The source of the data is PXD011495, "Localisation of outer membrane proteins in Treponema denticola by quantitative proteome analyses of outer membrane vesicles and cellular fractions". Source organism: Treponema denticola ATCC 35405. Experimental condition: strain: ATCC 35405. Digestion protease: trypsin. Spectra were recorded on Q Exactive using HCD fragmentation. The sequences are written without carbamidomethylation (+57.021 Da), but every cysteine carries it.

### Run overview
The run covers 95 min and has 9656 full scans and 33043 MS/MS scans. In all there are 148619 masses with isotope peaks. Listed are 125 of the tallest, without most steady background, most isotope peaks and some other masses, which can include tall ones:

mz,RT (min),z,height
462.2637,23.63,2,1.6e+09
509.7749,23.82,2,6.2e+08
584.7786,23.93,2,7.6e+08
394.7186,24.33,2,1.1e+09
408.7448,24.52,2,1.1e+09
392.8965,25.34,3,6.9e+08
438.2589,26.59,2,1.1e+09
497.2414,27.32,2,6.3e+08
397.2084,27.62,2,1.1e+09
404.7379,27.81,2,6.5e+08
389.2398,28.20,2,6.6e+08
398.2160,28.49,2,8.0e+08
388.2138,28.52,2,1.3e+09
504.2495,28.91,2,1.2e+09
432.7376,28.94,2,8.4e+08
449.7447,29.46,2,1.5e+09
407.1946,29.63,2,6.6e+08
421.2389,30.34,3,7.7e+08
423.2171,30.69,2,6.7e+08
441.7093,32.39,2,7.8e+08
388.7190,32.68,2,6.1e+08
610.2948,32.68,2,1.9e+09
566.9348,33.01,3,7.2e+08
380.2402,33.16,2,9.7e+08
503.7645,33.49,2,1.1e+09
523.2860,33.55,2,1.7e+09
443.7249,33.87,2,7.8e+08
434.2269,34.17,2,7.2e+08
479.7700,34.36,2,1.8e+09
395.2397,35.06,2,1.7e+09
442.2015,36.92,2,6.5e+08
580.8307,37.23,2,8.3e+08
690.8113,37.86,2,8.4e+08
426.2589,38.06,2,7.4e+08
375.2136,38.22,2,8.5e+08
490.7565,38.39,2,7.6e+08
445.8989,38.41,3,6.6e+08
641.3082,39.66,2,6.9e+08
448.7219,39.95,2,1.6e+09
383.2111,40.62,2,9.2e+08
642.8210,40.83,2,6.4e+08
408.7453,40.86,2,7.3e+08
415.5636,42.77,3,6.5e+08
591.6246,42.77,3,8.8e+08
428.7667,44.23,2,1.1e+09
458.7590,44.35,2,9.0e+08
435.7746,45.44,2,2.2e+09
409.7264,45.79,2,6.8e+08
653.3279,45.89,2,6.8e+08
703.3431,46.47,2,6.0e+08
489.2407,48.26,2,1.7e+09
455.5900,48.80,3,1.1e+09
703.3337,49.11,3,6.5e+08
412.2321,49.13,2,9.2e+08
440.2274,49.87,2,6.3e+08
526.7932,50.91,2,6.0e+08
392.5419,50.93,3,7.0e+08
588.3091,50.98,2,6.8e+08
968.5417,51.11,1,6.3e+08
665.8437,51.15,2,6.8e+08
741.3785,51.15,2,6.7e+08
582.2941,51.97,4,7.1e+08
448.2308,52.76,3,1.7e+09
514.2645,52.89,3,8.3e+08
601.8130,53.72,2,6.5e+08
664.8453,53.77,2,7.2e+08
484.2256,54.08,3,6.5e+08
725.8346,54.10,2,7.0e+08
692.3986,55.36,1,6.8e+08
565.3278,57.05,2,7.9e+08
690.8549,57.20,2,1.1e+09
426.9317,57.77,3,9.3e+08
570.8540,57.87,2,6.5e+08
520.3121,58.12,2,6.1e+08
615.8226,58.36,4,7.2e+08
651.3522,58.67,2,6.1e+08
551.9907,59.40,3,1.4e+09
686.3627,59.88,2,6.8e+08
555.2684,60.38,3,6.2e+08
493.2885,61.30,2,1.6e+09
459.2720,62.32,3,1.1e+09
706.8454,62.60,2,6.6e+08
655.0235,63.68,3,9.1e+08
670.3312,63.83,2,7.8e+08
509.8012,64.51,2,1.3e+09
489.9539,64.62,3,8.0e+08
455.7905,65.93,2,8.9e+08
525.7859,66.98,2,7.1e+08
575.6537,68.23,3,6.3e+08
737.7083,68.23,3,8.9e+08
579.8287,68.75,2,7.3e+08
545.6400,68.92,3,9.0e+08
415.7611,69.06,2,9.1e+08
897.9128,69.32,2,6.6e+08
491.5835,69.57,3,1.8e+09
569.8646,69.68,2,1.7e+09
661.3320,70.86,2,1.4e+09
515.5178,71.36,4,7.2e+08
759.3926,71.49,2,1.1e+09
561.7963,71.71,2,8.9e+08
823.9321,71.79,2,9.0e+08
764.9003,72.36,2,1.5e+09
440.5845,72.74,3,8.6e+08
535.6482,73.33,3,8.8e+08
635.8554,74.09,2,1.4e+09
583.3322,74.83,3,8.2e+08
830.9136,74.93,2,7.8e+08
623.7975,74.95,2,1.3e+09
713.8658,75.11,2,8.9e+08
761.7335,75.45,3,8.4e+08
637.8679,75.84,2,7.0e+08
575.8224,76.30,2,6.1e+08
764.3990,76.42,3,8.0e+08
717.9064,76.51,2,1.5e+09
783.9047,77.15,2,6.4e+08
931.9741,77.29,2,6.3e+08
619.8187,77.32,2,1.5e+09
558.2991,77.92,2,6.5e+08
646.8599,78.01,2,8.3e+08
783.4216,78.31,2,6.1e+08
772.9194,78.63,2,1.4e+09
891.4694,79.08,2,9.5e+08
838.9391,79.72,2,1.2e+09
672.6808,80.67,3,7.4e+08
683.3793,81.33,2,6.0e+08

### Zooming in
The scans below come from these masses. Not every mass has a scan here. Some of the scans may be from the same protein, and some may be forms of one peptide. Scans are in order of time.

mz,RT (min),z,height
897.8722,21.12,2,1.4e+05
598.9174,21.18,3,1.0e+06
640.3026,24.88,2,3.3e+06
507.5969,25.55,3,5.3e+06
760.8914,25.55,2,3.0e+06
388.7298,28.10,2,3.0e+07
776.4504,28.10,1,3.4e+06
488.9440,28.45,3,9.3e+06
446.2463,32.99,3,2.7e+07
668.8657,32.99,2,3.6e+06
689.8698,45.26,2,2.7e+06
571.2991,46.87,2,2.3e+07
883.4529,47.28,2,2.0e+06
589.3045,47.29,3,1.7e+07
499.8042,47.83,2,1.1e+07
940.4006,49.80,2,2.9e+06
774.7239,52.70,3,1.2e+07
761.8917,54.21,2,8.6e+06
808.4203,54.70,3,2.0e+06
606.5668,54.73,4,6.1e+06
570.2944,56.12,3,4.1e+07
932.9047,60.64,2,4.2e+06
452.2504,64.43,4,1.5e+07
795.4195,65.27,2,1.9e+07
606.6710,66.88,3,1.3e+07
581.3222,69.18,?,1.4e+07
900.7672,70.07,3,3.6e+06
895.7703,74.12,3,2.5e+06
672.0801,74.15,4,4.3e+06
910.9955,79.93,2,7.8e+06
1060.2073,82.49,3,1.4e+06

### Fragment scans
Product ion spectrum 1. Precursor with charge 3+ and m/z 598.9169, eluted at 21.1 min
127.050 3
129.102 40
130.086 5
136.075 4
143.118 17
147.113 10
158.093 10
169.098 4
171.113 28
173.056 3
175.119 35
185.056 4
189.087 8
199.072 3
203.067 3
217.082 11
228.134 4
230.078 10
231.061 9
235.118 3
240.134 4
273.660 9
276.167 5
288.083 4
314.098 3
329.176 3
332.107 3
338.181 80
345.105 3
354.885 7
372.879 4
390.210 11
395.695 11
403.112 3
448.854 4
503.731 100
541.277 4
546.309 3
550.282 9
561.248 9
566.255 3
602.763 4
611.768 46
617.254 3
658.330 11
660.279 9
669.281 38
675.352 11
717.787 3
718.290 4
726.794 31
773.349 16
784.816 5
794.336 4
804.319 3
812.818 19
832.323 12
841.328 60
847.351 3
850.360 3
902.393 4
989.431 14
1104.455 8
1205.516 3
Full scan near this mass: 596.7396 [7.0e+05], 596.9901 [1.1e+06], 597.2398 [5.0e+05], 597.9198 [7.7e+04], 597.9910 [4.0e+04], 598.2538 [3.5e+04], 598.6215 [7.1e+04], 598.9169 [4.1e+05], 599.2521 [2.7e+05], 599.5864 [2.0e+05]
Peptide matches:
1. LGGDDDTDSEDERNTR, probability 0.99
Source protein: Alpha-2-macroglobulin family protein (TDE_2137, Q73KT0)
Peak identities:
143.118 a2
158.093 y1-NH3
171.113 b2
173.056 internal-GD
175.119 y1
185.056 internal-DS-H2O
189.087 internal-DT-CO
199.072 internal-DT-H2O
203.067 internal-DS
217.082 internal-DT
228.134 b3
230.078 internal-GGD
231.061 internal-DD
273.660 y4^2+
276.167 y2
288.083 internal-GDD
314.098 internal-DDT-H2O
329.176 y5-H2O^2+
332.107 internal-DDT
338.181 y5^2+
345.105 internal-GGDD
390.210 y3
395.695 y6^2+
403.112 internal-GDDD
503.731 y8^2+
546.309 y4
561.248 y9^2+
602.763 y10-H2O^2+
611.768 y10^2+
658.330 y5-NH3
660.279 y11-H2O^2+
669.281 y11^2+
675.352 y5
717.787 y12-H2O^2+
718.290 y12-NH3^2+
726.794 y12^2+
773.349 y6-NH3
812.818 y14^2+
832.323 y15-H2O^2+
841.328 y15^2+
902.393 y7-NH3
989.431 y8-NH3
1104.455 y9-NH3
1205.516 y10-NH3

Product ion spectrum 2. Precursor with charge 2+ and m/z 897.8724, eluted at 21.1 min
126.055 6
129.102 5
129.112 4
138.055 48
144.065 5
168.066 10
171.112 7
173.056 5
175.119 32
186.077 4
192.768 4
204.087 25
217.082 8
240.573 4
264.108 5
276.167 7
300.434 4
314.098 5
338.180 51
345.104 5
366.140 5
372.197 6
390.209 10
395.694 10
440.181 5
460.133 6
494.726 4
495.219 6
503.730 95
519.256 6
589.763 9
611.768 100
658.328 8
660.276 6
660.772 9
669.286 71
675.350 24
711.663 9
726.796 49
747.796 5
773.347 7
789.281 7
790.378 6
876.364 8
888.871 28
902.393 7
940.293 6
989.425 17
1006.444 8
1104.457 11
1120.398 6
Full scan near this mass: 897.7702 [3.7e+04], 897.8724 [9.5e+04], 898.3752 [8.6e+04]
The same neutral mass as scan 1, in a different charge state and at about the same time. Recurring here: that scan's y1, y2, y3, y5, y8^2+, y10^2+, y11^2+ and y12^2+.
Peptide matches:
1. LGGDDDTDSEDERNTR, probability 0.99
Source protein: Alpha-2-macroglobulin family protein (TDE_2137, Q73KT0)
Peak identities:
129.112 Imm-R
171.112 b2
173.056 internal-GD
175.119 y1
217.082 internal-DT
276.167 y2
345.104 internal-GGDD
372.197 y3-H2O
390.209 y3
440.181 b5-H2O
494.726 y8-H2O^2+
495.219 y8-NH3^2+
503.730 y8^2+
611.768 y10^2+
658.328 y5-NH3
660.276 y11-H2O^2+
660.772 y11-NH3^2+
669.286 y11^2+
675.350 y5
726.796 y12^2+
773.347 y6-NH3
789.281 b8
790.378 y6
888.871 p-H2O^2+
902.393 y7-NH3
989.425 y8-NH3
1006.444 y8
1104.457 y9-NH3
1120.398 b11

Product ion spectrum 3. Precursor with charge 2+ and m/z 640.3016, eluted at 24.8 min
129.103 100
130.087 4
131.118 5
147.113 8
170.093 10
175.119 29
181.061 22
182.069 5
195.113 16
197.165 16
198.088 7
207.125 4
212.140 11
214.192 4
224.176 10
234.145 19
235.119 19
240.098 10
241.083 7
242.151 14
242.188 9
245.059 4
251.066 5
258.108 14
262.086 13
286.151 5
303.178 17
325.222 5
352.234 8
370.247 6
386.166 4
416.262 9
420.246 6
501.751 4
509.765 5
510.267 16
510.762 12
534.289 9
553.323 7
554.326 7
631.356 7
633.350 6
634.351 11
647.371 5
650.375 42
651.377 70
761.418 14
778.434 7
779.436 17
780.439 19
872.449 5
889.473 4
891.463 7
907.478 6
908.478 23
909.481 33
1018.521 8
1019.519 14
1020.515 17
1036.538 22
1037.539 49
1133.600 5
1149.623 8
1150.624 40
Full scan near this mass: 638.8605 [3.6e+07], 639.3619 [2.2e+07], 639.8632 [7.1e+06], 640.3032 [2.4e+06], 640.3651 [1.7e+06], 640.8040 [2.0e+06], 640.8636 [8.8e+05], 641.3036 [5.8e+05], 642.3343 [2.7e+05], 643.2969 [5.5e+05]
Peptide matches:
1. NM(+15.99)EQNLNSVSK, probability 0.90
Source protein: Alpha-2-macroglobulin family protein (TDE_2137, Q73KT0)
Peak identities:
129.103 y1-H2O
130.087 y1-NH3
147.113 y1
198.088 b2-CH4SO
234.145 y2
245.059 b2-NH3
262.086 b2
420.246 y4
509.765 y9^2+
534.289 y5
647.371 y6
761.418 y7
872.449 y8-NH3
889.473 y8
1018.521 y9

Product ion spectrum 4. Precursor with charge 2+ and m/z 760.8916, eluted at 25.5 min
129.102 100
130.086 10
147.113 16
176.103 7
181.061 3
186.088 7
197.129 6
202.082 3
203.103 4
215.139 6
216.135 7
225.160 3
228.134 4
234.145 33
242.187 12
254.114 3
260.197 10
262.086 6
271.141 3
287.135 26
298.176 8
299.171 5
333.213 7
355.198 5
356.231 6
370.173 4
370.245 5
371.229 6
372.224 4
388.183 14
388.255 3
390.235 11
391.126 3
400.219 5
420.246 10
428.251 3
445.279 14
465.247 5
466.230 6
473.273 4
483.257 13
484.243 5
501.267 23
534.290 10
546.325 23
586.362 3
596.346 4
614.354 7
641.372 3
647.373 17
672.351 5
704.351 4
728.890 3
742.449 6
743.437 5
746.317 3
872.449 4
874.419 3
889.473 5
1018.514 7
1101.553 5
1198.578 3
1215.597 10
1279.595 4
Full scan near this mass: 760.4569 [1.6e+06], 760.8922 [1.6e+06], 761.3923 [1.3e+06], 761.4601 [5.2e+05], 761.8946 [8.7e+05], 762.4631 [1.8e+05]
Compared with scan 3, this peptide measures about 241.18 Da heavier. Shared peaks include scan 3's y1, y2, y4, y5, y6, y8 and y9.
Peptide matches:
1. LKNM(+15.99)EQNLNSVSK, probability 0.99
Source protein: Alpha-2-macroglobulin family protein (TDE_2137, Q73KT0)
Peak identities:
129.102 y1-H2O
130.086 y1-NH3
147.113 y1
216.135 y2-H2O
225.160 b2-NH3
234.145 y2
242.187 b2
333.213 y3
356.231 b3
388.183 internal-NSVS
391.126 internal-NM(+15.99)E
420.246 y4
534.290 y5
647.373 y6
672.351 y12-CH4SO^2+
704.351 y12^2+
728.890 p-CH4SO^2+
872.449 y8-NH3
874.419 b7
889.473 y8
1018.514 y9
1101.553 y10-CH4SO
1215.597 y11-CH4SO
1279.595 y11

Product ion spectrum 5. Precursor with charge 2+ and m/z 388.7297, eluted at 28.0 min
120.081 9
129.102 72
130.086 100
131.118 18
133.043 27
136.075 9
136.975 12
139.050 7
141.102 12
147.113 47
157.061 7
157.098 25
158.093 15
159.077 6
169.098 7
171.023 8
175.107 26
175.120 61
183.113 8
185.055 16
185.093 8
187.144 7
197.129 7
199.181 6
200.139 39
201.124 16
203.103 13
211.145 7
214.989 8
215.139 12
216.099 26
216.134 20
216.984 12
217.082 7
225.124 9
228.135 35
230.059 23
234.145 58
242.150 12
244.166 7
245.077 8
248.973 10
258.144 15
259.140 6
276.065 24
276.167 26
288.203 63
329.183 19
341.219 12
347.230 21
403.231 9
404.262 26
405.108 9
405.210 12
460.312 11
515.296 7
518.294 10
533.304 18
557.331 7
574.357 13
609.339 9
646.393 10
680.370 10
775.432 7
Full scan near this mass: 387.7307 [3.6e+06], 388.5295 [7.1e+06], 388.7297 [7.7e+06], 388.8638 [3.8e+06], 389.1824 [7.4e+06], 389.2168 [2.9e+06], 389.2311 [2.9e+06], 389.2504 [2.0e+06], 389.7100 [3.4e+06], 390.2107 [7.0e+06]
Peptide matches:
1. TTNLISK, probability 0.99
Source protein: Alpha-2-macroglobulin family protein (TDE_2137, Q73KT0)
Peak identities:
129.102 y1-H2O
130.086 y1-NH3
147.113 y1
175.107 a2
185.093 b2-H2O
203.103 b2
216.134 y2-H2O
234.145 y2
329.183 internal-TNL
341.219 internal-NLI
347.230 y3
460.312 y4
557.331 y5-NH3
574.357 y5
Another precursor seems to contribute: LCDELETRK [z=3] - y3 404.262, y4 533.304, y5 646.393, y6 775.432

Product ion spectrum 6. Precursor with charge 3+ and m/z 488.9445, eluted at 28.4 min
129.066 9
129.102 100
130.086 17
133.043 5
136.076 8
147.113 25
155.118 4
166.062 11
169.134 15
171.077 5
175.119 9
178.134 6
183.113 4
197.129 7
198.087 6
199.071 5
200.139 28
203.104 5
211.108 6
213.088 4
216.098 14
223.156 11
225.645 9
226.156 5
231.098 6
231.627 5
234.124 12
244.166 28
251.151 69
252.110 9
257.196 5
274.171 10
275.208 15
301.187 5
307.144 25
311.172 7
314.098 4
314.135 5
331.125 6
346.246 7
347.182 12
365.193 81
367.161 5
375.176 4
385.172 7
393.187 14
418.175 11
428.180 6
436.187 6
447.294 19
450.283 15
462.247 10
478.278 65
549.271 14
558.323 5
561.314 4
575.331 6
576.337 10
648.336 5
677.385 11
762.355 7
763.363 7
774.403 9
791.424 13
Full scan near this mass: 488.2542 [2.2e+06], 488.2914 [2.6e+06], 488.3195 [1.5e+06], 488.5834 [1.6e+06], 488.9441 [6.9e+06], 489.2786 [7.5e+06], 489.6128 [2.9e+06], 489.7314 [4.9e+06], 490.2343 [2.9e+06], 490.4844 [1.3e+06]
Peptide matches:
1. LHNIPVNTETAKK, probability 0.99
Source protein: Alpha-2-macroglobulin family protein (TDE_2137, Q73KT0)
Peak identities:
129.102 y1-H2O
130.086 y1-NH3
147.113 y1
169.134 internal-PV-CO
197.129 internal-PV
198.087 internal-NT-H2O
200.139 internal-AK
203.104 internal-TE-CO
213.088 internal-TE-H2O
216.098 internal-NT
223.156 a2
231.098 internal-TE
251.151 b2
252.110 internal-HN
257.196 y2-H2O
275.208 y2
301.187 internal-TAK
311.172 internal-PVN
346.246 y3
347.182 b3-H2O
365.193 b3
447.294 y4
450.283 a4
462.247 internal-HNIP
478.278 b4
558.323 y5-H2O
575.331 b5
576.337 y5
677.385 y6
774.403 y7-NH3
791.424 y7

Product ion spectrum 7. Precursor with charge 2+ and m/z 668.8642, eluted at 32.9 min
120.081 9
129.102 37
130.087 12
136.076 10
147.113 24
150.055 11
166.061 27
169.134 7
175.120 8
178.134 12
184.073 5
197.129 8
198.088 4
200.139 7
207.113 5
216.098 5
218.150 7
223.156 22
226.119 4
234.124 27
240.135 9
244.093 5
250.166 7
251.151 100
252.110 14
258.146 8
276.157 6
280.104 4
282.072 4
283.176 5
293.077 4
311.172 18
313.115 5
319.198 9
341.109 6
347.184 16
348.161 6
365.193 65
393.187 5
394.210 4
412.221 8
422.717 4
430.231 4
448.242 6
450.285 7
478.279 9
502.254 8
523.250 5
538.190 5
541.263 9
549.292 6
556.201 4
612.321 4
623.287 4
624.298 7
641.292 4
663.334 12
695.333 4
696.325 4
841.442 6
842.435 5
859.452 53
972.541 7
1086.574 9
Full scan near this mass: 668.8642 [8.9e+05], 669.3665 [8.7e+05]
Compared with scan 6, this peptide measures about 128.10 Da lighter. The peaks in common include scan 6's b2, b3, b4 and y1. Moved by the same mass: that scan's y3 to 218.150 (y2 here), y4 to 319.198 (y3 here), y5 to 448.242 (y4 here), y6 to 549.292 (y5 here), y7 to 663.334 (y6 here).
Peptide matches:
1. LHNIPVNTETAK, probability 0.99
Source protein: Alpha-2-macroglobulin family protein (TDE_2137, Q73KT0)
Peak identities:
129.102 y1-H2O
130.087 y1-NH3
147.113 y1
169.134 internal-PV-CO
197.129 internal-PV
198.088 internal-NT-H2O
200.139 y2-H2O
216.098 internal-NT
218.150 y2
223.156 a2
251.151 b2
252.110 internal-HN
311.172 internal-PVN
319.198 y3
347.184 b3-H2O
365.193 b3
412.221 internal-PVNT
430.231 y8^2+
448.242 y4
450.285 a4
478.279 b4
541.263 internal-PVNTE
549.292 y5
612.321 y11^2+
663.334 y6
841.442 y8-H2O
842.435 y8-NH3
859.452 y8
972.541 y9
1086.574 y10

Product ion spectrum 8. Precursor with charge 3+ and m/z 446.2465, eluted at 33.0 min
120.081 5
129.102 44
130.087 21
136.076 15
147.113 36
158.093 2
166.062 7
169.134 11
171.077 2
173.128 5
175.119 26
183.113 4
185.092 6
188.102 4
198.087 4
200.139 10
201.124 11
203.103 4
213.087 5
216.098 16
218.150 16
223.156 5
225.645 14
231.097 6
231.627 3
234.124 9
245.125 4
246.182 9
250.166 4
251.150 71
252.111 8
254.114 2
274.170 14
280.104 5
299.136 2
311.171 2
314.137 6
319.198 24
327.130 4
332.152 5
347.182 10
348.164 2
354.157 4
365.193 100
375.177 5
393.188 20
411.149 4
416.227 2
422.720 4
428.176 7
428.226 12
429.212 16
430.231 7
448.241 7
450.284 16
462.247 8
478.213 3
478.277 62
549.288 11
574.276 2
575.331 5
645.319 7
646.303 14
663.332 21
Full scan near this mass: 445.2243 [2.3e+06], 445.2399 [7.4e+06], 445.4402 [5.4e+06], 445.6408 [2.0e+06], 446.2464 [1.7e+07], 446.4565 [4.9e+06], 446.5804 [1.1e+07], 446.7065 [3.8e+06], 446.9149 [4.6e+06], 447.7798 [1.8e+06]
The same neutral mass as scan 7, at another charge and at about the same time. Shared peaks include that scan's b4, y1, y2, y3, y4, y5, y6 and y8^2+.
Peptide matches:
1. LHNIPVNTETAK, probability 0.99
Source protein: Alpha-2-macroglobulin family protein (TDE_2137, Q73KT0)
Peak identities:
129.102 y1-H2O
130.087 y1-NH3
147.113 y1
188.102 internal-NT-CO
198.087 internal-NT-H2O
200.139 y2-H2O
201.124 y2-NH3
203.103 internal-TE-CO
213.087 internal-TE-H2O
216.098 internal-NT
218.150 y2
223.156 a2
231.097 internal-TE
251.150 b2
252.111 internal-HN
311.171 internal-PVN
319.198 y3
347.182 b3-H2O
348.164 b3-NH3
365.193 b3
430.231 y8^2+
448.241 y4
450.284 a4
462.247 internal-HNIP
478.277 b4
549.288 y5
575.331 b5
645.319 y6-H2O
646.303 y6-NH3
663.332 y6

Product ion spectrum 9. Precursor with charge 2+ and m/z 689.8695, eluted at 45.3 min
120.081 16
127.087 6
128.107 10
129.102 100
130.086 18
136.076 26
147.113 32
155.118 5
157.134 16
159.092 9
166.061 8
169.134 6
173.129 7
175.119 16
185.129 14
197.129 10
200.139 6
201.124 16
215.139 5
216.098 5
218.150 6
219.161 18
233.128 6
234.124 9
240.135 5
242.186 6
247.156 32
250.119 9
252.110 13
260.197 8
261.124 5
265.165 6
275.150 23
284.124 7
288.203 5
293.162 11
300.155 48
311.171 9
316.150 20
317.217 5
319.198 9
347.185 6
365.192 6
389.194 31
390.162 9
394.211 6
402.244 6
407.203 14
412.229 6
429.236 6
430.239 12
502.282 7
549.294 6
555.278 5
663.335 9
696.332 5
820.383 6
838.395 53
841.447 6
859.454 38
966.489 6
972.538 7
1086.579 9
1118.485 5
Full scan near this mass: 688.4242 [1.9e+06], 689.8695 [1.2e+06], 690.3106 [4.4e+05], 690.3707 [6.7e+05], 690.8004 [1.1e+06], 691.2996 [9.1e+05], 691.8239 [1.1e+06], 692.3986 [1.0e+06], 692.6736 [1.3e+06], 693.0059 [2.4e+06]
Compared with scan 8, this peptide measures about 42.01 Da heavier. Shared peaks include scan 8's y1, y2, y3, y5 and y6. Moved by the same mass: that scan's b2 to 293.162, b3 to 407.203.
Peptide matches:
1. (+42.01)-LHNIPVNTETAK, probability 0.90
Source protein: Alpha-2-macroglobulin family protein (TDE_2137, Q73KT0)
Peak identities:
128.107 a1
129.102 y1-H2O
130.086 y1-NH3
147.113 y1
200.139 y2-H2O
201.124 y2-NH3
218.150 y2
265.165 a2
275.150 b2-H2O
293.162 b2
311.171 internal-PVN
319.198 y3
365.192 internal-HNI
389.194 b3-H2O
407.203 b3
502.282 b4-H2O
549.294 y5
663.335 y6
841.447 y8-H2O
859.454 y8
972.538 y9
1086.579 y10

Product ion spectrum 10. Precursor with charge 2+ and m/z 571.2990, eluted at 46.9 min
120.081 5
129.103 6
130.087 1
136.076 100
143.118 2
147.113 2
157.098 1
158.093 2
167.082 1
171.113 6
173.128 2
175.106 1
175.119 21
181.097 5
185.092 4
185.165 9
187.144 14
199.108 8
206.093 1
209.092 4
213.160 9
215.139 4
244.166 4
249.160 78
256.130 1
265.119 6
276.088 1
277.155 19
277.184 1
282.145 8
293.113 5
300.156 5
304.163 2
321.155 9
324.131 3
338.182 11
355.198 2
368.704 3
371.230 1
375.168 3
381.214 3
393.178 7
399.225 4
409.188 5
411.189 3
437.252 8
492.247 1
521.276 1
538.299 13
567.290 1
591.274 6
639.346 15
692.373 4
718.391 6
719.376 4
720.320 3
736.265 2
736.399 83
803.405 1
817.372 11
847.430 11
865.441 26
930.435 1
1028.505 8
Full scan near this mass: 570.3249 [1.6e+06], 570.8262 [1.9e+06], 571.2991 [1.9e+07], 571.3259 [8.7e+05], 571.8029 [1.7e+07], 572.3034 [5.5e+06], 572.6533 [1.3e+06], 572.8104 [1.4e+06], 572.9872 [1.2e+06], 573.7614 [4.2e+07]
Peptide matches:
1. LYEPTTVYR, probability 0.99
Source protein: Alpha-2-macroglobulin family protein (TDE_2137, Q73KT0)
Peak identities:
136.076 Imm-Y
158.093 y1-NH3
171.113 internal-PT-CO
175.119 y1
181.097 internal-PT-H2O
199.108 internal-PT
249.160 a2
265.119 internal-YE-CO
277.155 b2
282.145 internal-PTT-H2O
293.113 internal-YE
300.156 internal-PTT
321.155 y2-NH3
338.182 y2
368.704 y6^2+
399.225 internal-PTTV
437.252 y3
521.276 y4-NH3
538.299 y4
639.346 y5
718.391 y6-H2O
719.376 y6-NH3
736.399 y6
847.430 y7-H2O
865.441 y7
1028.505 y8

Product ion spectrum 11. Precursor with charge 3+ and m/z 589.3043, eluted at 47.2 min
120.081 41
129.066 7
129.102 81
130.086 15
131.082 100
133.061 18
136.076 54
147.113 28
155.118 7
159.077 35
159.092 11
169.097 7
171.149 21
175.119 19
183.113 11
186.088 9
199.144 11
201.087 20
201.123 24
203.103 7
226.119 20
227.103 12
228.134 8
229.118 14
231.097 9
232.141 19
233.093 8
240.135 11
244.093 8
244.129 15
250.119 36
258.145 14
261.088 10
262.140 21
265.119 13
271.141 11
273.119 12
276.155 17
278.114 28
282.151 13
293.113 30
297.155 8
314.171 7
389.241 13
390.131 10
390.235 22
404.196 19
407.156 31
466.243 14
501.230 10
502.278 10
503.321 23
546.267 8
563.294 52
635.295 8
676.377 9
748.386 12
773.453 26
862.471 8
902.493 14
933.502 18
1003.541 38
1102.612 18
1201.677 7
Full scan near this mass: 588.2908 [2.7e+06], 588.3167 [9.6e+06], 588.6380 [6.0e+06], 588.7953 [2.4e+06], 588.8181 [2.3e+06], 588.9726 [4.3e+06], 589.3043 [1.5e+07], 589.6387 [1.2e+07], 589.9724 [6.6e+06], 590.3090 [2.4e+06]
Peptide matches:
1. SANYEVVTEGNVIKDK, probability 0.99
Source protein: Alpha-2-macroglobulin family protein (TDE_2137, Q73KT0)
Peak identities:
129.102 y1-H2O
130.086 y1-NH3
131.082 a2
136.076 Imm-Y
147.113 y1
159.077 b2
244.129 y2-H2O
262.140 y2
271.141 internal-GNV
273.119 b3
390.235 y3
407.156 internal-NYE
502.278 y9^2+
503.321 y4
773.453 y7
902.493 y8
1003.541 y9
1102.612 y10
1201.677 y11

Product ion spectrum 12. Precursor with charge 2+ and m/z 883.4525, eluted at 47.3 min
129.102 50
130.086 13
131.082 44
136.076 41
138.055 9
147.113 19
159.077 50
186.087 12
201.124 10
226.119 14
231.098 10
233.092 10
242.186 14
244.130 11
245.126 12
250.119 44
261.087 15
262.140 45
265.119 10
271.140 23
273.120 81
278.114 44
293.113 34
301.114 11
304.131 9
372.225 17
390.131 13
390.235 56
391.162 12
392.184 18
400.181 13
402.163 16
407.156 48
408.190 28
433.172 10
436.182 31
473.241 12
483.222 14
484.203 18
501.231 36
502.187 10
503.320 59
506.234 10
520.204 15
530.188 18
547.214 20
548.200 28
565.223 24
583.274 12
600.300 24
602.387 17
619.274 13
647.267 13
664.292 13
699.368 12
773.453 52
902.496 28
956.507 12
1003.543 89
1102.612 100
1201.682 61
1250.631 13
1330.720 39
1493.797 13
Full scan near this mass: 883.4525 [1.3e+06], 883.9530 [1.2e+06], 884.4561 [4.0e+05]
The same neutral mass as scan 11, at another charge and at about the same time. Recurring here: scan 11's y2, y3, y4, y7, y8, y9, y10 and y11.
Peptide matches:
1. SANYEVVTEGNVIKDK, probability 0.99
Source protein: Alpha-2-macroglobulin family protein (TDE_2137, Q73KT0)
Peak identities:
129.102 y1-H2O
130.086 y1-NH3
131.082 a2
136.076 Imm-Y
147.113 y1
159.077 b2
186.087 internal-AN
201.124 internal-VT
231.098 internal-TE
242.186 internal-IK
244.130 y2-H2O
245.126 a3
250.119 internal-NY-CO
262.140 y2
265.119 internal-YE-CO
271.140 internal-GNV
273.120 b3
278.114 internal-NY
293.113 internal-YE
301.114 internal-EGN
372.225 y3-H2O
390.235 y3
392.184 internal-YEV
400.181 internal-EGNV
402.163 internal-TEGN
407.156 internal-NYE
408.190 a4
436.182 b4
503.320 y4
547.214 b5-H2O
548.200 b5-NH3
565.223 b5
602.387 y5
647.267 b6-NH3
664.292 b6
773.453 y7
902.496 y8
1003.543 y9
1102.612 y10
1201.682 y11
1330.720 y12
1493.797 y13

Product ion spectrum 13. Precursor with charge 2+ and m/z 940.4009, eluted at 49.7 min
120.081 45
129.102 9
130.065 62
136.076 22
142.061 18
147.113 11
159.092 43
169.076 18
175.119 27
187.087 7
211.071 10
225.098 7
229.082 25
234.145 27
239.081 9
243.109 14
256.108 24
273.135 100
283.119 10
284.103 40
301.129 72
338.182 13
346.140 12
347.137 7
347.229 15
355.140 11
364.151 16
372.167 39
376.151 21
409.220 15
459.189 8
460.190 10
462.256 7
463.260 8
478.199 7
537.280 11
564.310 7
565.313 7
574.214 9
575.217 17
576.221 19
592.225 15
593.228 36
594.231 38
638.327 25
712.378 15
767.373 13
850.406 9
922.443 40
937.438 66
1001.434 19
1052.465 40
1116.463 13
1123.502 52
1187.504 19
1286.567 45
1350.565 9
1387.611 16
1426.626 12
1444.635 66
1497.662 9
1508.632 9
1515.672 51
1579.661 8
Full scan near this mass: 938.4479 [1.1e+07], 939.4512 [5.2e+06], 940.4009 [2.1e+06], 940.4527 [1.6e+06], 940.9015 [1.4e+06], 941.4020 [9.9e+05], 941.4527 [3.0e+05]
Peptide matches:
1. NWAGTYADSM(+15.99)ETQAYR, probability 0.99
Source protein: Alpha-2-macroglobulin family protein (TDE_2137, Q73KT0)
Peak identities:
136.076 Imm-Y
159.092 Imm-W
175.119 y1
273.135 a2
283.119 b2-H2O
284.103 b2-NH3
301.129 b2
338.182 y2
355.140 b3-NH3
372.167 b3
409.220 y3
537.280 y4
638.327 y5
767.373 y6
850.406 y7-CH4SO
937.438 y8-CH4SO
1001.434 y8
1052.465 y9-CH4SO
1116.463 y9
1123.502 y10-CH4SO
1187.504 y10
1286.567 y11-CH4SO
1350.565 y11
1387.611 y12-CH4SO
1444.635 y13-CH4SO
1508.632 y13
1515.672 y14-CH4SO
1579.661 y14

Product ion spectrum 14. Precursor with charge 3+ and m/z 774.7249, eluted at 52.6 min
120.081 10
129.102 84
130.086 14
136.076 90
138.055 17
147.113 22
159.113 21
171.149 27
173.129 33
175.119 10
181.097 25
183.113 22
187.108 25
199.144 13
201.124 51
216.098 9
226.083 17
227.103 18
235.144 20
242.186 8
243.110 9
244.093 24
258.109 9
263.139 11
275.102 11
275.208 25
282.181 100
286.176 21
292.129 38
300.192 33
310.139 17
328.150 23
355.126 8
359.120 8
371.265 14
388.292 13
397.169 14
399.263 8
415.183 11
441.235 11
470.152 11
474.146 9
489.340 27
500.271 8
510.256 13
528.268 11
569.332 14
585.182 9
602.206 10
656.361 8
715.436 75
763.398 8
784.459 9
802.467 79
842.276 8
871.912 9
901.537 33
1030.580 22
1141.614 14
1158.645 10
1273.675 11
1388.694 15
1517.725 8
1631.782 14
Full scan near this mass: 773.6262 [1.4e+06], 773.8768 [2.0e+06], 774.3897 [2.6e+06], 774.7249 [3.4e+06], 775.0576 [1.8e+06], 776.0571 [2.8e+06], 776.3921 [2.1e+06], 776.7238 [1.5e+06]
Peptide matches:
1. LSVVYQNEDDQEVSPETLKK at M+1, probability 0.99
Source protein: Alpha-2-macroglobulin family protein (TDE_2137, Q73KT0)
Peak identities:
129.102 y1-H2O
130.086 y1-NH3
136.076 Imm-Y
147.113 y1
159.113 internal-SV-CO
171.149 internal-VV-CO
173.129 a2
183.113 b2-H2O
187.108 internal-SV
199.144 internal-VV
201.124 b2
216.098 internal-NE-CO
226.083 internal-NE-H2O
227.103 internal-PE
235.144 internal-VY-CO
242.186 internal-LK
243.110 internal-QN
244.093 internal-NE
258.109 internal-QE
263.139 internal-VY
275.208 y2
282.181 b3-H2O
286.176 internal-SVV
292.129 internal-YQ
300.192 b3
310.139 internal-PET-H2O
328.150 internal-PET
359.120 internal-NED
371.265 y3-NH3
388.292 y3
399.263 b4
415.183 internal-SPET
441.235 internal-PETL
474.146 internal-NEDD
489.340 y4
569.332 internal-PETLK
715.436 y6
784.459 y7-H2O
802.467 y7
871.912 y15-NH3^2+
901.537 y8
1030.580 y9
1141.614 y10-NH3
1158.645 y10
1273.675 y11
1388.694 y12
1517.725 y13
1631.782 y14

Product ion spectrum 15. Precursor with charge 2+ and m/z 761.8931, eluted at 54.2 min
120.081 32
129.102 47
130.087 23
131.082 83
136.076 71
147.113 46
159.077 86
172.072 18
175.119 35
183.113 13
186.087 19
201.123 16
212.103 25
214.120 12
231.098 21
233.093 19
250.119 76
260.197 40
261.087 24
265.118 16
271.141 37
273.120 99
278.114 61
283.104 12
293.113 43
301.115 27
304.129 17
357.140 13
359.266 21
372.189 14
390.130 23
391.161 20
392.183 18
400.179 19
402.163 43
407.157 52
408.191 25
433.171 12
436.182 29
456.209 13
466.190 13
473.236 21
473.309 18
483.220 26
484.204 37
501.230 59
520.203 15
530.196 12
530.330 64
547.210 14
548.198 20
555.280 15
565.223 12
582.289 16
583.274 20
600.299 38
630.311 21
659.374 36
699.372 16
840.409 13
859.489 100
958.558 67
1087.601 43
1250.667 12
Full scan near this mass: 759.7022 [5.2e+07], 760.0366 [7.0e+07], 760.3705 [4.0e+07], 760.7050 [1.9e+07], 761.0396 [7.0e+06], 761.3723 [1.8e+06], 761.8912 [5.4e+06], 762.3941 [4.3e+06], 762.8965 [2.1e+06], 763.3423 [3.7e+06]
Relative to scan 12, this peptide measures about 243.12 Da lighter. Recurring here: that scan's b2, b3, b4, b5 and y1. Shifted by that mass: scan 12's y4 to 260.197 (y2 here), y5 to 359.266 (y3 here), y7 to 530.330 (y5 here), y8 to 659.374 (y6 here), y10 to 859.489 (y8 here).
Peptide matches:
1. SANYEVVTEGNVIK, probability 0.99
Source protein: Alpha-2-macroglobulin family protein (TDE_2137, Q73KT0)
Peak identities:
129.102 y1-H2O
130.087 y1-NH3
131.082 a2
136.076 Imm-Y
147.113 y1
159.077 b2
172.072 internal-GN
183.113 internal-VT-H2O
186.087 internal-AN
201.123 internal-VT
214.120 internal-NV
231.098 internal-TE
250.119 internal-NY-CO
260.197 y2
265.118 internal-YE-CO
271.141 internal-GNV
273.120 b3
278.114 internal-NY
283.104 internal-EGN-H2O
293.113 internal-YE
301.115 internal-EGN
359.266 y3
392.183 internal-YEV
402.163 internal-TEGN
407.157 internal-NYE
408.191 a4
436.182 b4
473.309 y4
530.330 y5
547.210 b5-H2O
548.198 b5-NH3
565.223 b5
659.374 y6
859.489 y8
958.558 y9
1087.601 y10
1250.667 y11

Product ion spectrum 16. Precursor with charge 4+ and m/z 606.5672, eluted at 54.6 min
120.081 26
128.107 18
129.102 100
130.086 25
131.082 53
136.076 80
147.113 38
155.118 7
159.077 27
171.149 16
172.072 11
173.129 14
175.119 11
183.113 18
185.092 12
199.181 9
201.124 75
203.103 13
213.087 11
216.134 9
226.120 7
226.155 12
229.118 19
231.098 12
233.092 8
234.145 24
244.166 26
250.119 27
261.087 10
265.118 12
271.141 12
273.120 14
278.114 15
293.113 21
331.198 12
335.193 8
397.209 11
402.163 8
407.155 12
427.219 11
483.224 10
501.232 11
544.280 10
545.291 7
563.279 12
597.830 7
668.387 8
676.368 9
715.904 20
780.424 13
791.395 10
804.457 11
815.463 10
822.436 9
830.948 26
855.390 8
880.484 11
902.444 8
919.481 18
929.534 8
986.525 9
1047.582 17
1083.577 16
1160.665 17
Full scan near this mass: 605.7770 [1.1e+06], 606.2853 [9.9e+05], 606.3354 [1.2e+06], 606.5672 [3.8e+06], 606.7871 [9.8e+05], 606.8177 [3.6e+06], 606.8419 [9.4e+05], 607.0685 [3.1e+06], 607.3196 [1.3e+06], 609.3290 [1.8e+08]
Compared with scan 11, the neutral mass is about 657.35 Da heavier. Recurring here: scan 11's b2, b3 and y1. Moved by the same mass, divided by the ion's charge: scan 11's y2 to 919.481 (y8 here), y3 to 1047.582 (y9 here), y4 to 1160.665 (y10 here), y9^2+ to 830.948 (y15^2+ here).
Peptide matches:
1. SANYEVVTEGNVIKDKLNNTSK, probability 0.99
Source protein: Alpha-2-macroglobulin family protein (TDE_2137, Q73KT0)
Peak identities:
129.102 y1-H2O
130.086 y1-NH3
131.082 a2
136.076 Imm-Y
147.113 y1
159.077 b2
216.134 y2-H2O
234.145 y2
271.141 internal-GNV
273.120 b3
335.193 y3
402.163 internal-TEGN
407.155 internal-NYE
563.279 y5
676.368 y6
715.904 y13^2+
780.424 y14^2+
804.457 y7
822.436 y15-NH3^2+
830.948 y15^2+
880.484 y16^2+
919.481 y8
1047.582 y9
1160.665 y10
Another precursor seems to contribute: KPSLEIFYSK [z=2] - b2 226.155, y3 397.209, y4 544.280, b7 815.463, y8 986.525, y9 1083.577

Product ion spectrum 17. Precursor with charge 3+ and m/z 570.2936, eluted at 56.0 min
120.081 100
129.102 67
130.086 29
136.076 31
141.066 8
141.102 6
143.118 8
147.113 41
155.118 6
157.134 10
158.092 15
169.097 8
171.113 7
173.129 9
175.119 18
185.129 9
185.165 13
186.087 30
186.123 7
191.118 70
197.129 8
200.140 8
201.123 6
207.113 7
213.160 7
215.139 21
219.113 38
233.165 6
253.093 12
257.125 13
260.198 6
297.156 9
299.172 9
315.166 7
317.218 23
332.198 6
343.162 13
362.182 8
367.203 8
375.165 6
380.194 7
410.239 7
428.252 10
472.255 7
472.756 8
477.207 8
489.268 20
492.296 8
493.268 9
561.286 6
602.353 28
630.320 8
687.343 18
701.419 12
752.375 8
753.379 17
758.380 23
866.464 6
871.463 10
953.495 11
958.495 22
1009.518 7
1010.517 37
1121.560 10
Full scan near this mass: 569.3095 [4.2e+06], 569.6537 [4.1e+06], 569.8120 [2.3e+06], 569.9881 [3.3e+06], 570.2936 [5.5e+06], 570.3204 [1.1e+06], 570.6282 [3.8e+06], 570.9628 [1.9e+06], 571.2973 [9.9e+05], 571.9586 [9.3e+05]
Peptide matches:
1. AFLANAYSLAGHSSTAK, probability 0.99
Source protein: Alpha-2-macroglobulin family protein (TDE_2137, Q73KT0)
Peak identities:
120.081 Imm-F
129.102 y1-H2O
130.086 y1-NH3
136.076 Imm-Y
147.113 y1
157.134 internal-LA-CO
158.092 internal-AN-CO
185.129 internal-LA
186.087 internal-AN
191.118 a2
200.140 y2-H2O
201.123 y2-NH3
219.113 b2
257.125 internal-ANA
299.172 internal-LAN
332.198 b3
561.286 y11^2+
630.320 y6
687.343 y7
758.380 y8
871.463 y9
958.495 y10
1121.560 y11

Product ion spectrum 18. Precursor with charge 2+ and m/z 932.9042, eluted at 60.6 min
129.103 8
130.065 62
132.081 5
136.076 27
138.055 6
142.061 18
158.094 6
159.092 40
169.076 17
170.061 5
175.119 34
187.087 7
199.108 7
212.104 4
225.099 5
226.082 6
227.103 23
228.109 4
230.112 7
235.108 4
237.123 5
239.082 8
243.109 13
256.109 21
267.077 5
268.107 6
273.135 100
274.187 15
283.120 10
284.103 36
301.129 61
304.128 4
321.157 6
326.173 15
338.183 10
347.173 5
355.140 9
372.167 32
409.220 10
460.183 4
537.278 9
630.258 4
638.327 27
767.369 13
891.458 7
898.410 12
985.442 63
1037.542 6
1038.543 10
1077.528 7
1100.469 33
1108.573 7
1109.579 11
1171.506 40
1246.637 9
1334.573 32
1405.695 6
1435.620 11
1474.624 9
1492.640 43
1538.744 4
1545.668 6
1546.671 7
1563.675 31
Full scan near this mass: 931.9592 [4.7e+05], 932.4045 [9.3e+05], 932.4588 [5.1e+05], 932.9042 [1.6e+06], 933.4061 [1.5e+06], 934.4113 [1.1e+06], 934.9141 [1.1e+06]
Peptide matches:
1. NWAGTYADSMETQAYR at M+1, probability 0.99
Source protein: Alpha-2-macroglobulin family protein (TDE_2137, Q73KT0)
Peak identities:
136.076 Imm-Y
158.094 y1-NH3
159.092 Imm-W
175.119 y1
212.104 internal-TQ-H2O
230.112 internal-TQ
235.108 internal-YA
273.135 a2
283.120 b2-H2O
284.103 b2-NH3
301.129 b2
321.157 y2-NH3
338.183 y2
355.140 b3-NH3
372.167 b3
409.220 y3
537.278 y4
638.327 y5
767.369 y6
898.410 y7
985.442 y8
1100.469 y9
1171.506 y10
1334.573 y11
1435.620 y12
1474.624 y13-H2O
1492.640 y13
1545.668 y14-H2O
1546.671 y14-H2O iso1
1563.675 y14

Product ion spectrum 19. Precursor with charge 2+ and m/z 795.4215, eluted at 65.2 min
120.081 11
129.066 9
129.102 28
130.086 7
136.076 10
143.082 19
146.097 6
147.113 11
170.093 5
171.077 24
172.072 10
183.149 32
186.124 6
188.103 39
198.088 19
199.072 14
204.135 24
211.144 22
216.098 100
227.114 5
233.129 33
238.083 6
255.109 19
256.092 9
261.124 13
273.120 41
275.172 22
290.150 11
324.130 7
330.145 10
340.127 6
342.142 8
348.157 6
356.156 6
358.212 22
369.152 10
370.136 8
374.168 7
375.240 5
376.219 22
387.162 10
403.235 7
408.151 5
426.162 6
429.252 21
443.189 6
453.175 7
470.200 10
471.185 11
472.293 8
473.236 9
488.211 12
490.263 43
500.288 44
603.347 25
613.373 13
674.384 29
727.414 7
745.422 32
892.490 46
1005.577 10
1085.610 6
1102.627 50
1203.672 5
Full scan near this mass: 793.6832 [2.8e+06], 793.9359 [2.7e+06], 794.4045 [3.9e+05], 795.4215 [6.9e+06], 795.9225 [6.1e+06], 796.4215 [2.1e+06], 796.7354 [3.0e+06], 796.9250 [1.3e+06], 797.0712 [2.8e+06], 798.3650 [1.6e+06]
Peptide matches:
1. NTGNTPIFAAINTAGK, probability 0.99
Source protein: Alpha-2-macroglobulin family protein (TDE_2137, Q73KT0)
Peak identities:
120.081 Imm-F
129.066 internal-AG
129.102 y1-H2O
130.086 y1-NH3
143.082 internal-AA
147.113 y1
172.072 internal-GN
183.149 internal-PI-CO
186.124 y2-H2O
188.103 a2
198.088 b2-H2O
199.072 b2-NH3
204.135 y2
211.144 internal-PI
216.098 b2
255.109 b3-H2O
256.092 b3-NH3
273.120 b3
275.172 y3
290.150 internal-FAA
358.212 y4-H2O
369.152 b4-H2O
370.136 b4-NH3
374.168 internal-TGNT
376.219 y4
387.162 b4
403.235 internal-IFAA
429.252 internal-PIFA
470.200 b5-H2O
471.185 b5-NH3
473.236 y5-NH3
488.211 b5
490.263 y5
500.288 internal-PIFAA
603.347 y6
613.373 internal-PIFAAI
674.384 y7
727.414 y8-H2O
745.422 y8
892.490 y9
1005.577 y10
1085.610 y11-NH3
1102.627 y11
1203.672 y12

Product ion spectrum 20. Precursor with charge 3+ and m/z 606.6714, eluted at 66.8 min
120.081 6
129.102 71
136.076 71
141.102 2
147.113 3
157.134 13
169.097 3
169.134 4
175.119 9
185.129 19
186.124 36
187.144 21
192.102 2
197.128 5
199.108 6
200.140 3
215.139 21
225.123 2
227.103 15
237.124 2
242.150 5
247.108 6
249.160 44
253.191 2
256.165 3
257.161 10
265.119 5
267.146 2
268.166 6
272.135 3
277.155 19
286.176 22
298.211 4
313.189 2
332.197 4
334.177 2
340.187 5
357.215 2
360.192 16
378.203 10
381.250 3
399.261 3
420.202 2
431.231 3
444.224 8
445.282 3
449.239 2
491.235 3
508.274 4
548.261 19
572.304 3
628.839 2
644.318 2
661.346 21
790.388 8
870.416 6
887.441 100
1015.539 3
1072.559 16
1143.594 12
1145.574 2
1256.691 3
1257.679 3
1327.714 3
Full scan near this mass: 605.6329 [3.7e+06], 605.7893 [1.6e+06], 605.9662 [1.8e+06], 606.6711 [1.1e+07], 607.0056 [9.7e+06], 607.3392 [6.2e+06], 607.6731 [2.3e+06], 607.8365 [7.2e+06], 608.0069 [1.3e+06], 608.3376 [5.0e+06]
Peptide matches:
1. LYTLALAGKPEIGAMNR, probability 0.99
Source protein: Alpha-2-macroglobulin family protein (TDE_2137, Q73KT0)
Peak identities:
136.076 Imm-Y
157.134 internal-LA-CO
175.119 y1
185.129 internal-LA
186.124 internal-GK
187.144 internal-TL-CO
197.128 internal-TL-H2O
199.108 internal-PE-CO
215.139 internal-TL
227.103 internal-PE
237.124 internal-YT-CO
242.150 internal-LAG
247.108 internal-YT-H2O
249.160 a2
256.165 internal-ALA
257.161 internal-AGK
265.119 internal-YT
268.166 internal-TLA-H2O
272.135 y2-NH3
277.155 b2
286.176 internal-TLA
298.211 internal-LAL
313.189 internal-ALAG
340.187 internal-PEI
360.192 b3-H2O
378.203 b3
399.261 internal-TLAL
420.202 y3
444.224 y8^2+
449.239 internal-YTLA
491.235 y4
508.274 y9^2+
548.261 y5
572.304 y11^2+
628.839 y12^2+
644.318 y6-NH3
661.346 y6
790.388 y7
870.416 y8-NH3
887.441 y8
1015.539 y9
1072.559 y10
1143.594 y11
1327.714 y13

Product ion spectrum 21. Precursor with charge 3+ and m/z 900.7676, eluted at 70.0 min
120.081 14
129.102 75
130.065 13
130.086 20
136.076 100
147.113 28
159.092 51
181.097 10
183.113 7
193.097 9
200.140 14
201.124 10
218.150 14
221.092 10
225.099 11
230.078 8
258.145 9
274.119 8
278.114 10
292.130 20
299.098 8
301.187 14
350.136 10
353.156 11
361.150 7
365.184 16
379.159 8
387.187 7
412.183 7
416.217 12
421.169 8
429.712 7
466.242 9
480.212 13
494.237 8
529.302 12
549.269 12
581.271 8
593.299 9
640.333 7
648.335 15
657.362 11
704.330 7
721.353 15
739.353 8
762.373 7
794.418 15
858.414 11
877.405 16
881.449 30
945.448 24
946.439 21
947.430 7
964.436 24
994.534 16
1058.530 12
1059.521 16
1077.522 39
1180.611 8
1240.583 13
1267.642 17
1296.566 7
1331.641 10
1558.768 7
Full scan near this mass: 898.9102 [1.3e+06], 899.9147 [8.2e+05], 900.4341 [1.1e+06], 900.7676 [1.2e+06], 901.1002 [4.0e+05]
Peptide matches:
1. KAGYEVNDSIYQSWLSHQIDM(+15.99)AK at M+1, probability 0.99
Source protein: Alpha-2-macroglobulin family protein (TDE_2137, Q73KT0)
Peak identities:
120.081 b3-H2O^2+
129.102 y1-H2O
130.086 y1-NH3
136.076 Imm-Y
147.113 y1
159.092 Imm-W
183.113 b2-NH3
193.097 internal-GY-CO
200.140 b2
201.124 y2-NH3
218.150 y2
221.092 internal-GY
225.099 internal-SH
230.078 internal-ND
274.119 internal-SW
292.130 internal-YQ
301.187 y3-CH4SO
350.136 internal-GYE
353.156 internal-SHQ
361.150 internal-YQS-H2O
365.184 y3
379.159 internal-YQS
416.217 y4-CH4SO
421.169 internal-AGYE
429.712 y7^2+
466.242 internal-LSHQ
480.212 y4
494.237 internal-HQID
529.302 y5-CH4SO
549.269 b5
593.299 y5
648.335 b6
657.362 y6-CH4SO
704.330 y6-NH3
721.353 y6
762.373 b7
794.418 y7-CH4SO
858.414 y7
877.405 b8
881.449 y8-CH4SO
945.448 y8
964.436 b9
994.534 y9-CH4SO
1058.530 y9
1059.521 b10-H2O
1077.522 b10
1180.611 y10-CH4SO
1240.583 b11
1267.642 y11-CH4SO
1331.641 y11
1558.768 y13-CH4SO

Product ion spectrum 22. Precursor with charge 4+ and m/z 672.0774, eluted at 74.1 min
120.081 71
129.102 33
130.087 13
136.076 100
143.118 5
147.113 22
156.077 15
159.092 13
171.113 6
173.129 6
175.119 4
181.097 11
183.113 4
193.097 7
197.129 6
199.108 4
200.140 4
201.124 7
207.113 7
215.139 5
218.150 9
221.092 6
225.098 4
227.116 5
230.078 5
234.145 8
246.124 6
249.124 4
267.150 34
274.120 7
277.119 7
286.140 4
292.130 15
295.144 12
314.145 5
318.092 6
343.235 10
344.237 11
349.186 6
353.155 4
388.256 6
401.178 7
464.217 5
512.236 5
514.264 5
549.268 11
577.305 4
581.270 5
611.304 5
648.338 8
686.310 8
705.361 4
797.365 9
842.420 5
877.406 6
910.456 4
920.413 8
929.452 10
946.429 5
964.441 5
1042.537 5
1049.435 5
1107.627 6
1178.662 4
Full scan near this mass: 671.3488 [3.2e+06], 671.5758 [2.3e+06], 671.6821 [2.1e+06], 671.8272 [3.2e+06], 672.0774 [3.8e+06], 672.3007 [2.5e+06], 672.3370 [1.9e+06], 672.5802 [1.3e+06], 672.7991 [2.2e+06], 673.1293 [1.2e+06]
Peptide matches:
1. KAGYEVNDSIYQSWLSHQIDMAK at M+2, probability 0.98
Source protein: Alpha-2-macroglobulin family protein (TDE_2137, Q73KT0)
Peak identities:
120.081 b3-H2O^2+
129.102 y1-H2O
130.087 y1-NH3
136.076 Imm-Y
147.113 y1
159.092 Imm-W
183.113 b2-NH3
193.097 internal-GY-CO
200.140 b2
201.124 y2-NH3
218.150 y2
221.092 internal-GY
225.098 internal-SH
230.078 internal-ND
246.124 internal-SW-CO
274.120 internal-SW
292.130 internal-YQ
353.155 internal-SHQ
464.217 y4
549.268 b5
577.305 y5
648.338 b6
705.361 y6
842.420 y7
877.406 b8
929.452 y8
946.429 b9-H2O
964.441 b9
1042.537 y9

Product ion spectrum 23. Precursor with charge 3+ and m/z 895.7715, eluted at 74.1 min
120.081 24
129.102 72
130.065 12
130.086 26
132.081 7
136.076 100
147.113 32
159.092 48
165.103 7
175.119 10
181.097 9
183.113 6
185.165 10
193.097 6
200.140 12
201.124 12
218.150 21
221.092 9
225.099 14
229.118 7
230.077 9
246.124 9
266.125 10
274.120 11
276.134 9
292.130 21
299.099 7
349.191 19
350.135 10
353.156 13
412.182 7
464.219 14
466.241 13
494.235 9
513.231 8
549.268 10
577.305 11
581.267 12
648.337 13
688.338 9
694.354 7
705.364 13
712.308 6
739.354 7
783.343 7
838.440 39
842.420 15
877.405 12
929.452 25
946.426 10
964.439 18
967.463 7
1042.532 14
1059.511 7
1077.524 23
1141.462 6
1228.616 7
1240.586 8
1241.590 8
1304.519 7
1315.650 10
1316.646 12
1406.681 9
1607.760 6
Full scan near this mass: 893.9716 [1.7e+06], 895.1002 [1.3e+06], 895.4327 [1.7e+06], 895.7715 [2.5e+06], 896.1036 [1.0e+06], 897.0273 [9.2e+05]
Peptide matches:
1. KAGYEVNDSIYQSWLSHQIDMAK at M+2, probability 0.98
Source protein: Alpha-2-macroglobulin family protein (TDE_2137, Q73KT0)
Peak identities:
120.081 b3-H2O^2+
129.102 y1-H2O
130.086 y1-NH3
136.076 Imm-Y
147.113 y1
159.092 Imm-W
183.113 b2-NH3
193.097 internal-GY-CO
200.140 b2
201.124 y2-NH3
218.150 y2
221.092 internal-GY
225.099 internal-SH
229.118 internal-EV
230.077 internal-ND
246.124 internal-SW-CO
266.125 internal-HQ
274.120 internal-SW
292.130 internal-YQ
349.191 y3
350.135 internal-GYE
353.156 internal-SHQ
464.219 y4
466.241 internal-LSHQ
494.235 internal-HQID
549.268 b5
577.305 y5
648.337 b6
688.338 y6-NH3
705.364 y6
842.420 y7
877.405 b8
929.452 y8
946.426 b9-H2O
964.439 b9
1042.532 y9
1059.511 b10-H2O
1077.524 b10
1228.616 y10
1240.586 b11
1241.590 b11 iso1
1315.650 y11
1316.646 y11 iso1

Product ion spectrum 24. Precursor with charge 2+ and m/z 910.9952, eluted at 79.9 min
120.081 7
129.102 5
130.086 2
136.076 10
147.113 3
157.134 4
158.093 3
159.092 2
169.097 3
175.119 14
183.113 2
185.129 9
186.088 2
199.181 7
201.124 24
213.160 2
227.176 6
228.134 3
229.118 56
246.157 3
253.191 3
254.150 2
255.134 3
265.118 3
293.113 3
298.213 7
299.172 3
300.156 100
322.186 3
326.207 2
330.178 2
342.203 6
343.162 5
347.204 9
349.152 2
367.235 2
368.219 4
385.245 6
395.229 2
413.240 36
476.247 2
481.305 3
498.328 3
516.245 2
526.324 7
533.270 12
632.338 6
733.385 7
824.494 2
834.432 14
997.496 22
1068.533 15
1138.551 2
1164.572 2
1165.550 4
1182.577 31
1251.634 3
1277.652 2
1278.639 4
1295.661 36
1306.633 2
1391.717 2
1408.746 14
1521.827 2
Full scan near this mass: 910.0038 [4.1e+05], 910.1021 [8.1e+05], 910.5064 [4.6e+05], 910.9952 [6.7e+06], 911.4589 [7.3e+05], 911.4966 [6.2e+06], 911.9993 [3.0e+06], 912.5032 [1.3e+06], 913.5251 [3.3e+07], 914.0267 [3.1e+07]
Peptide matches:
1. DLALILNAYTTVGETAR, probability 0.99
Source protein: Alpha-2-macroglobulin family protein (TDE_2137, Q73KT0)
Peak identities:
136.076 Imm-Y
157.134 internal-LA-CO
158.093 y1-NH3
175.119 y1
185.129 internal-LA
186.088 internal-NA
199.181 internal-LI-CO
201.124 a2
227.176 internal-LI
228.134 internal-LN
229.118 b2
246.157 y2
265.118 internal-YT
298.213 internal-LAL
299.172 internal-LNA
300.156 b3
330.178 y3-NH3
347.204 y3
349.152 internal-NAY
385.245 a4
395.229 b4-H2O
413.240 b4
476.247 y4
498.328 a5
516.245 y5-NH3
526.324 b5
533.270 y5
632.338 y6
733.385 y7
824.494 b8
834.432 y8
997.496 y9
1068.533 y10
1164.572 y11-H2O
1165.550 y11-NH3
1182.577 y11
1277.652 y12-H2O
1278.639 y12-NH3
1295.661 y12
1391.717 y13-NH3
1408.746 y13
1521.827 y14

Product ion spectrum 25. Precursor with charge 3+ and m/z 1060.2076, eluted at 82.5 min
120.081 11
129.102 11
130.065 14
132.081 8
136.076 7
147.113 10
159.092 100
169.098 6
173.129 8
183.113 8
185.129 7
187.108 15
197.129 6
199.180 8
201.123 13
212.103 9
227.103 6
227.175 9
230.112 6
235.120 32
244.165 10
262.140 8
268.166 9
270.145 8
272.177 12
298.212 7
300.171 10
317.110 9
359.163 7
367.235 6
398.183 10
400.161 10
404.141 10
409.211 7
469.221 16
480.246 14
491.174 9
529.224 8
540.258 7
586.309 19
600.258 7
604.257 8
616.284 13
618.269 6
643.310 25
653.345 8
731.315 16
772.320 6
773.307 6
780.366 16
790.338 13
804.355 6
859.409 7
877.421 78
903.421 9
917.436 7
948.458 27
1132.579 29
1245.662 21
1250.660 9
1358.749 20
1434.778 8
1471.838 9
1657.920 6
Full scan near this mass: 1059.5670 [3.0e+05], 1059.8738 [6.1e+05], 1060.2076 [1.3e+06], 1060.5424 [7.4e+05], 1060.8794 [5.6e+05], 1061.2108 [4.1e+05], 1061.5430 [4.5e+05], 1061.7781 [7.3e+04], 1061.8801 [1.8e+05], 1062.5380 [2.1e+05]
Peptide matches:
1. ISSSNDWLSTQETAWILLALAPHYAFDK at M+1, probability 0.98
Source protein: Alpha-2-macroglobulin family protein (TDE_2137, Q73KT0)
Peak identities:
120.081 Imm-F
129.102 y1-H2O
136.076 Imm-Y
147.113 y1
159.092 Imm-W
169.098 internal-AP
173.129 a2
183.113 b2-H2O
185.129 internal-LA
199.180 internal-IL-CO
201.123 b2
212.103 internal-TQ-H2O
227.175 internal-IL
230.112 internal-TQ
235.120 internal-PH
262.140 y2
270.145 b3-H2O
272.177 internal-WL-CO
298.212 internal-LLA
300.171 internal-WL
317.110 internal-SND
398.183 internal-PHY
404.141 internal-SSND
409.211 y3
469.221 internal-APHY
480.246 y4
604.257 b6
616.284 internal-PHYAF
643.310 y5
731.315 internal-PHYAFD
772.320 b7-H2O
773.307 b7-NH3
780.366 y6
790.338 b7
859.409 y7-H2O
877.421 y7
903.421 b8
948.458 y8
1132.579 y10
1245.662 y11
1358.749 y12
1471.838 y13
1657.920 y14

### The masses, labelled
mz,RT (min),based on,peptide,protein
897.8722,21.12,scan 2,LGGDDDTDSEDERNTR,Alpha-2-macroglobulin family protein (Q73KT0)
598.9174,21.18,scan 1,LGGDDDTDSEDERNTR,Alpha-2-macroglobulin family protein (Q73KT0)
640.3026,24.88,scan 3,NM(+15.99)EQNLNSVSK,Alpha-2-macroglobulin family protein (Q73KT0)
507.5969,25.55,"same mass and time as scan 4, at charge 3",LKNM(+15.99)EQNLNSVSK,Alpha-2-macroglobulin family protein (Q73KT0)
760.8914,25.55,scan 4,LKNM(+15.99)EQNLNSVSK,Alpha-2-macroglobulin family protein (Q73KT0)
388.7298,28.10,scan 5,TTNLISK,Alpha-2-macroglobulin family protein (Q73KT0)
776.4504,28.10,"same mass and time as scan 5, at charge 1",TTNLISK,Alpha-2-macroglobulin family protein (Q73KT0)
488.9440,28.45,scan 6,LHNIPVNTETAKK,Alpha-2-macroglobulin family protein (Q73KT0)
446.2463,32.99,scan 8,LHNIPVNTETAK,Alpha-2-macroglobulin family protein (Q73KT0)
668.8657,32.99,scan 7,LHNIPVNTETAK,Alpha-2-macroglobulin family protein (Q73KT0)
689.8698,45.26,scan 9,(+42.01)-LHNIPVNTETAK,Alpha-2-macroglobulin family protein (Q73KT0)
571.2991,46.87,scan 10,LYEPTTVYR,Alpha-2-macroglobulin family protein (Q73KT0)
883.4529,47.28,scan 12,SANYEVVTEGNVIKDK,Alpha-2-macroglobulin family protein (Q73KT0)
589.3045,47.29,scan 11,SANYEVVTEGNVIKDK,Alpha-2-macroglobulin family protein (Q73KT0)
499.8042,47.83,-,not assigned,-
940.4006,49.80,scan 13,NWAGTYADSM(+15.99)ETQAYR,Alpha-2-macroglobulin family protein (Q73KT0)
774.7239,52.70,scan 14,LSVVYQNEDDQEVSPETLKK at M+1,Alpha-2-macroglobulin family protein (Q73KT0)
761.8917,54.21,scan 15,SANYEVVTEGNVIK,Alpha-2-macroglobulin family protein (Q73KT0)
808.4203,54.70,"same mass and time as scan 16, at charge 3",SANYEVVTEGNVIKDKLNNTSK,Alpha-2-macroglobulin family protein (Q73KT0)
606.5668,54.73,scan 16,SANYEVVTEGNVIKDKLNNTSK,Alpha-2-macroglobulin family protein (Q73KT0)
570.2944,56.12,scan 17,AFLANAYSLAGHSSTAK,Alpha-2-macroglobulin family protein (Q73KT0)
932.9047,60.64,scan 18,NWAGTYADSMETQAYR at M+1,Alpha-2-macroglobulin family protein (Q73KT0)
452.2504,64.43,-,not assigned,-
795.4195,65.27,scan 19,NTGNTPIFAAINTAGK,Alpha-2-macroglobulin family protein (Q73KT0)
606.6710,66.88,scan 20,LYTLALAGKPEIGAMNR,Alpha-2-macroglobulin family protein (Q73KT0)
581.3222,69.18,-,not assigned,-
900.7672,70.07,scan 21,KAGYEVNDSIYQSWLSHQIDM(+15.99)AK at M+1,Alpha-2-macroglobulin family protein (Q73KT0)
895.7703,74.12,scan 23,KAGYEVNDSIYQSWLSHQIDMAK at M+2,Alpha-2-macroglobulin family protein (Q73KT0)
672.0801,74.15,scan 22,KAGYEVNDSIYQSWLSHQIDMAK at M+2,Alpha-2-macroglobulin family protein (Q73KT0)
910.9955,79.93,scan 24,DLALILNAYTTVGETAR,Alpha-2-macroglobulin family protein (Q73KT0)
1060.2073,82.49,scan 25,ISSSNDWLSTQETAWILLALAPHYAFDK at M+1,Alpha-2-macroglobulin family protein (Q73KT0)

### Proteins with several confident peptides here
- Scans 1, 2, 3, 4, 5, 6, 7, 8, 9, 10, 11, 12, 13, 14, 15, 16, 17, 18, 19, 20, 21, 22, 23, 24 and 25: 18 peptides of Alpha-2-macroglobulin family protein (TDE_2137, Q73KT0). These scans cover residues 1458-1543, 1549-1557, 1569-1592, 1596-1623, 1626-1660, 1665-1680, 1695-1714 and 1752-1767 of its 1834 residues.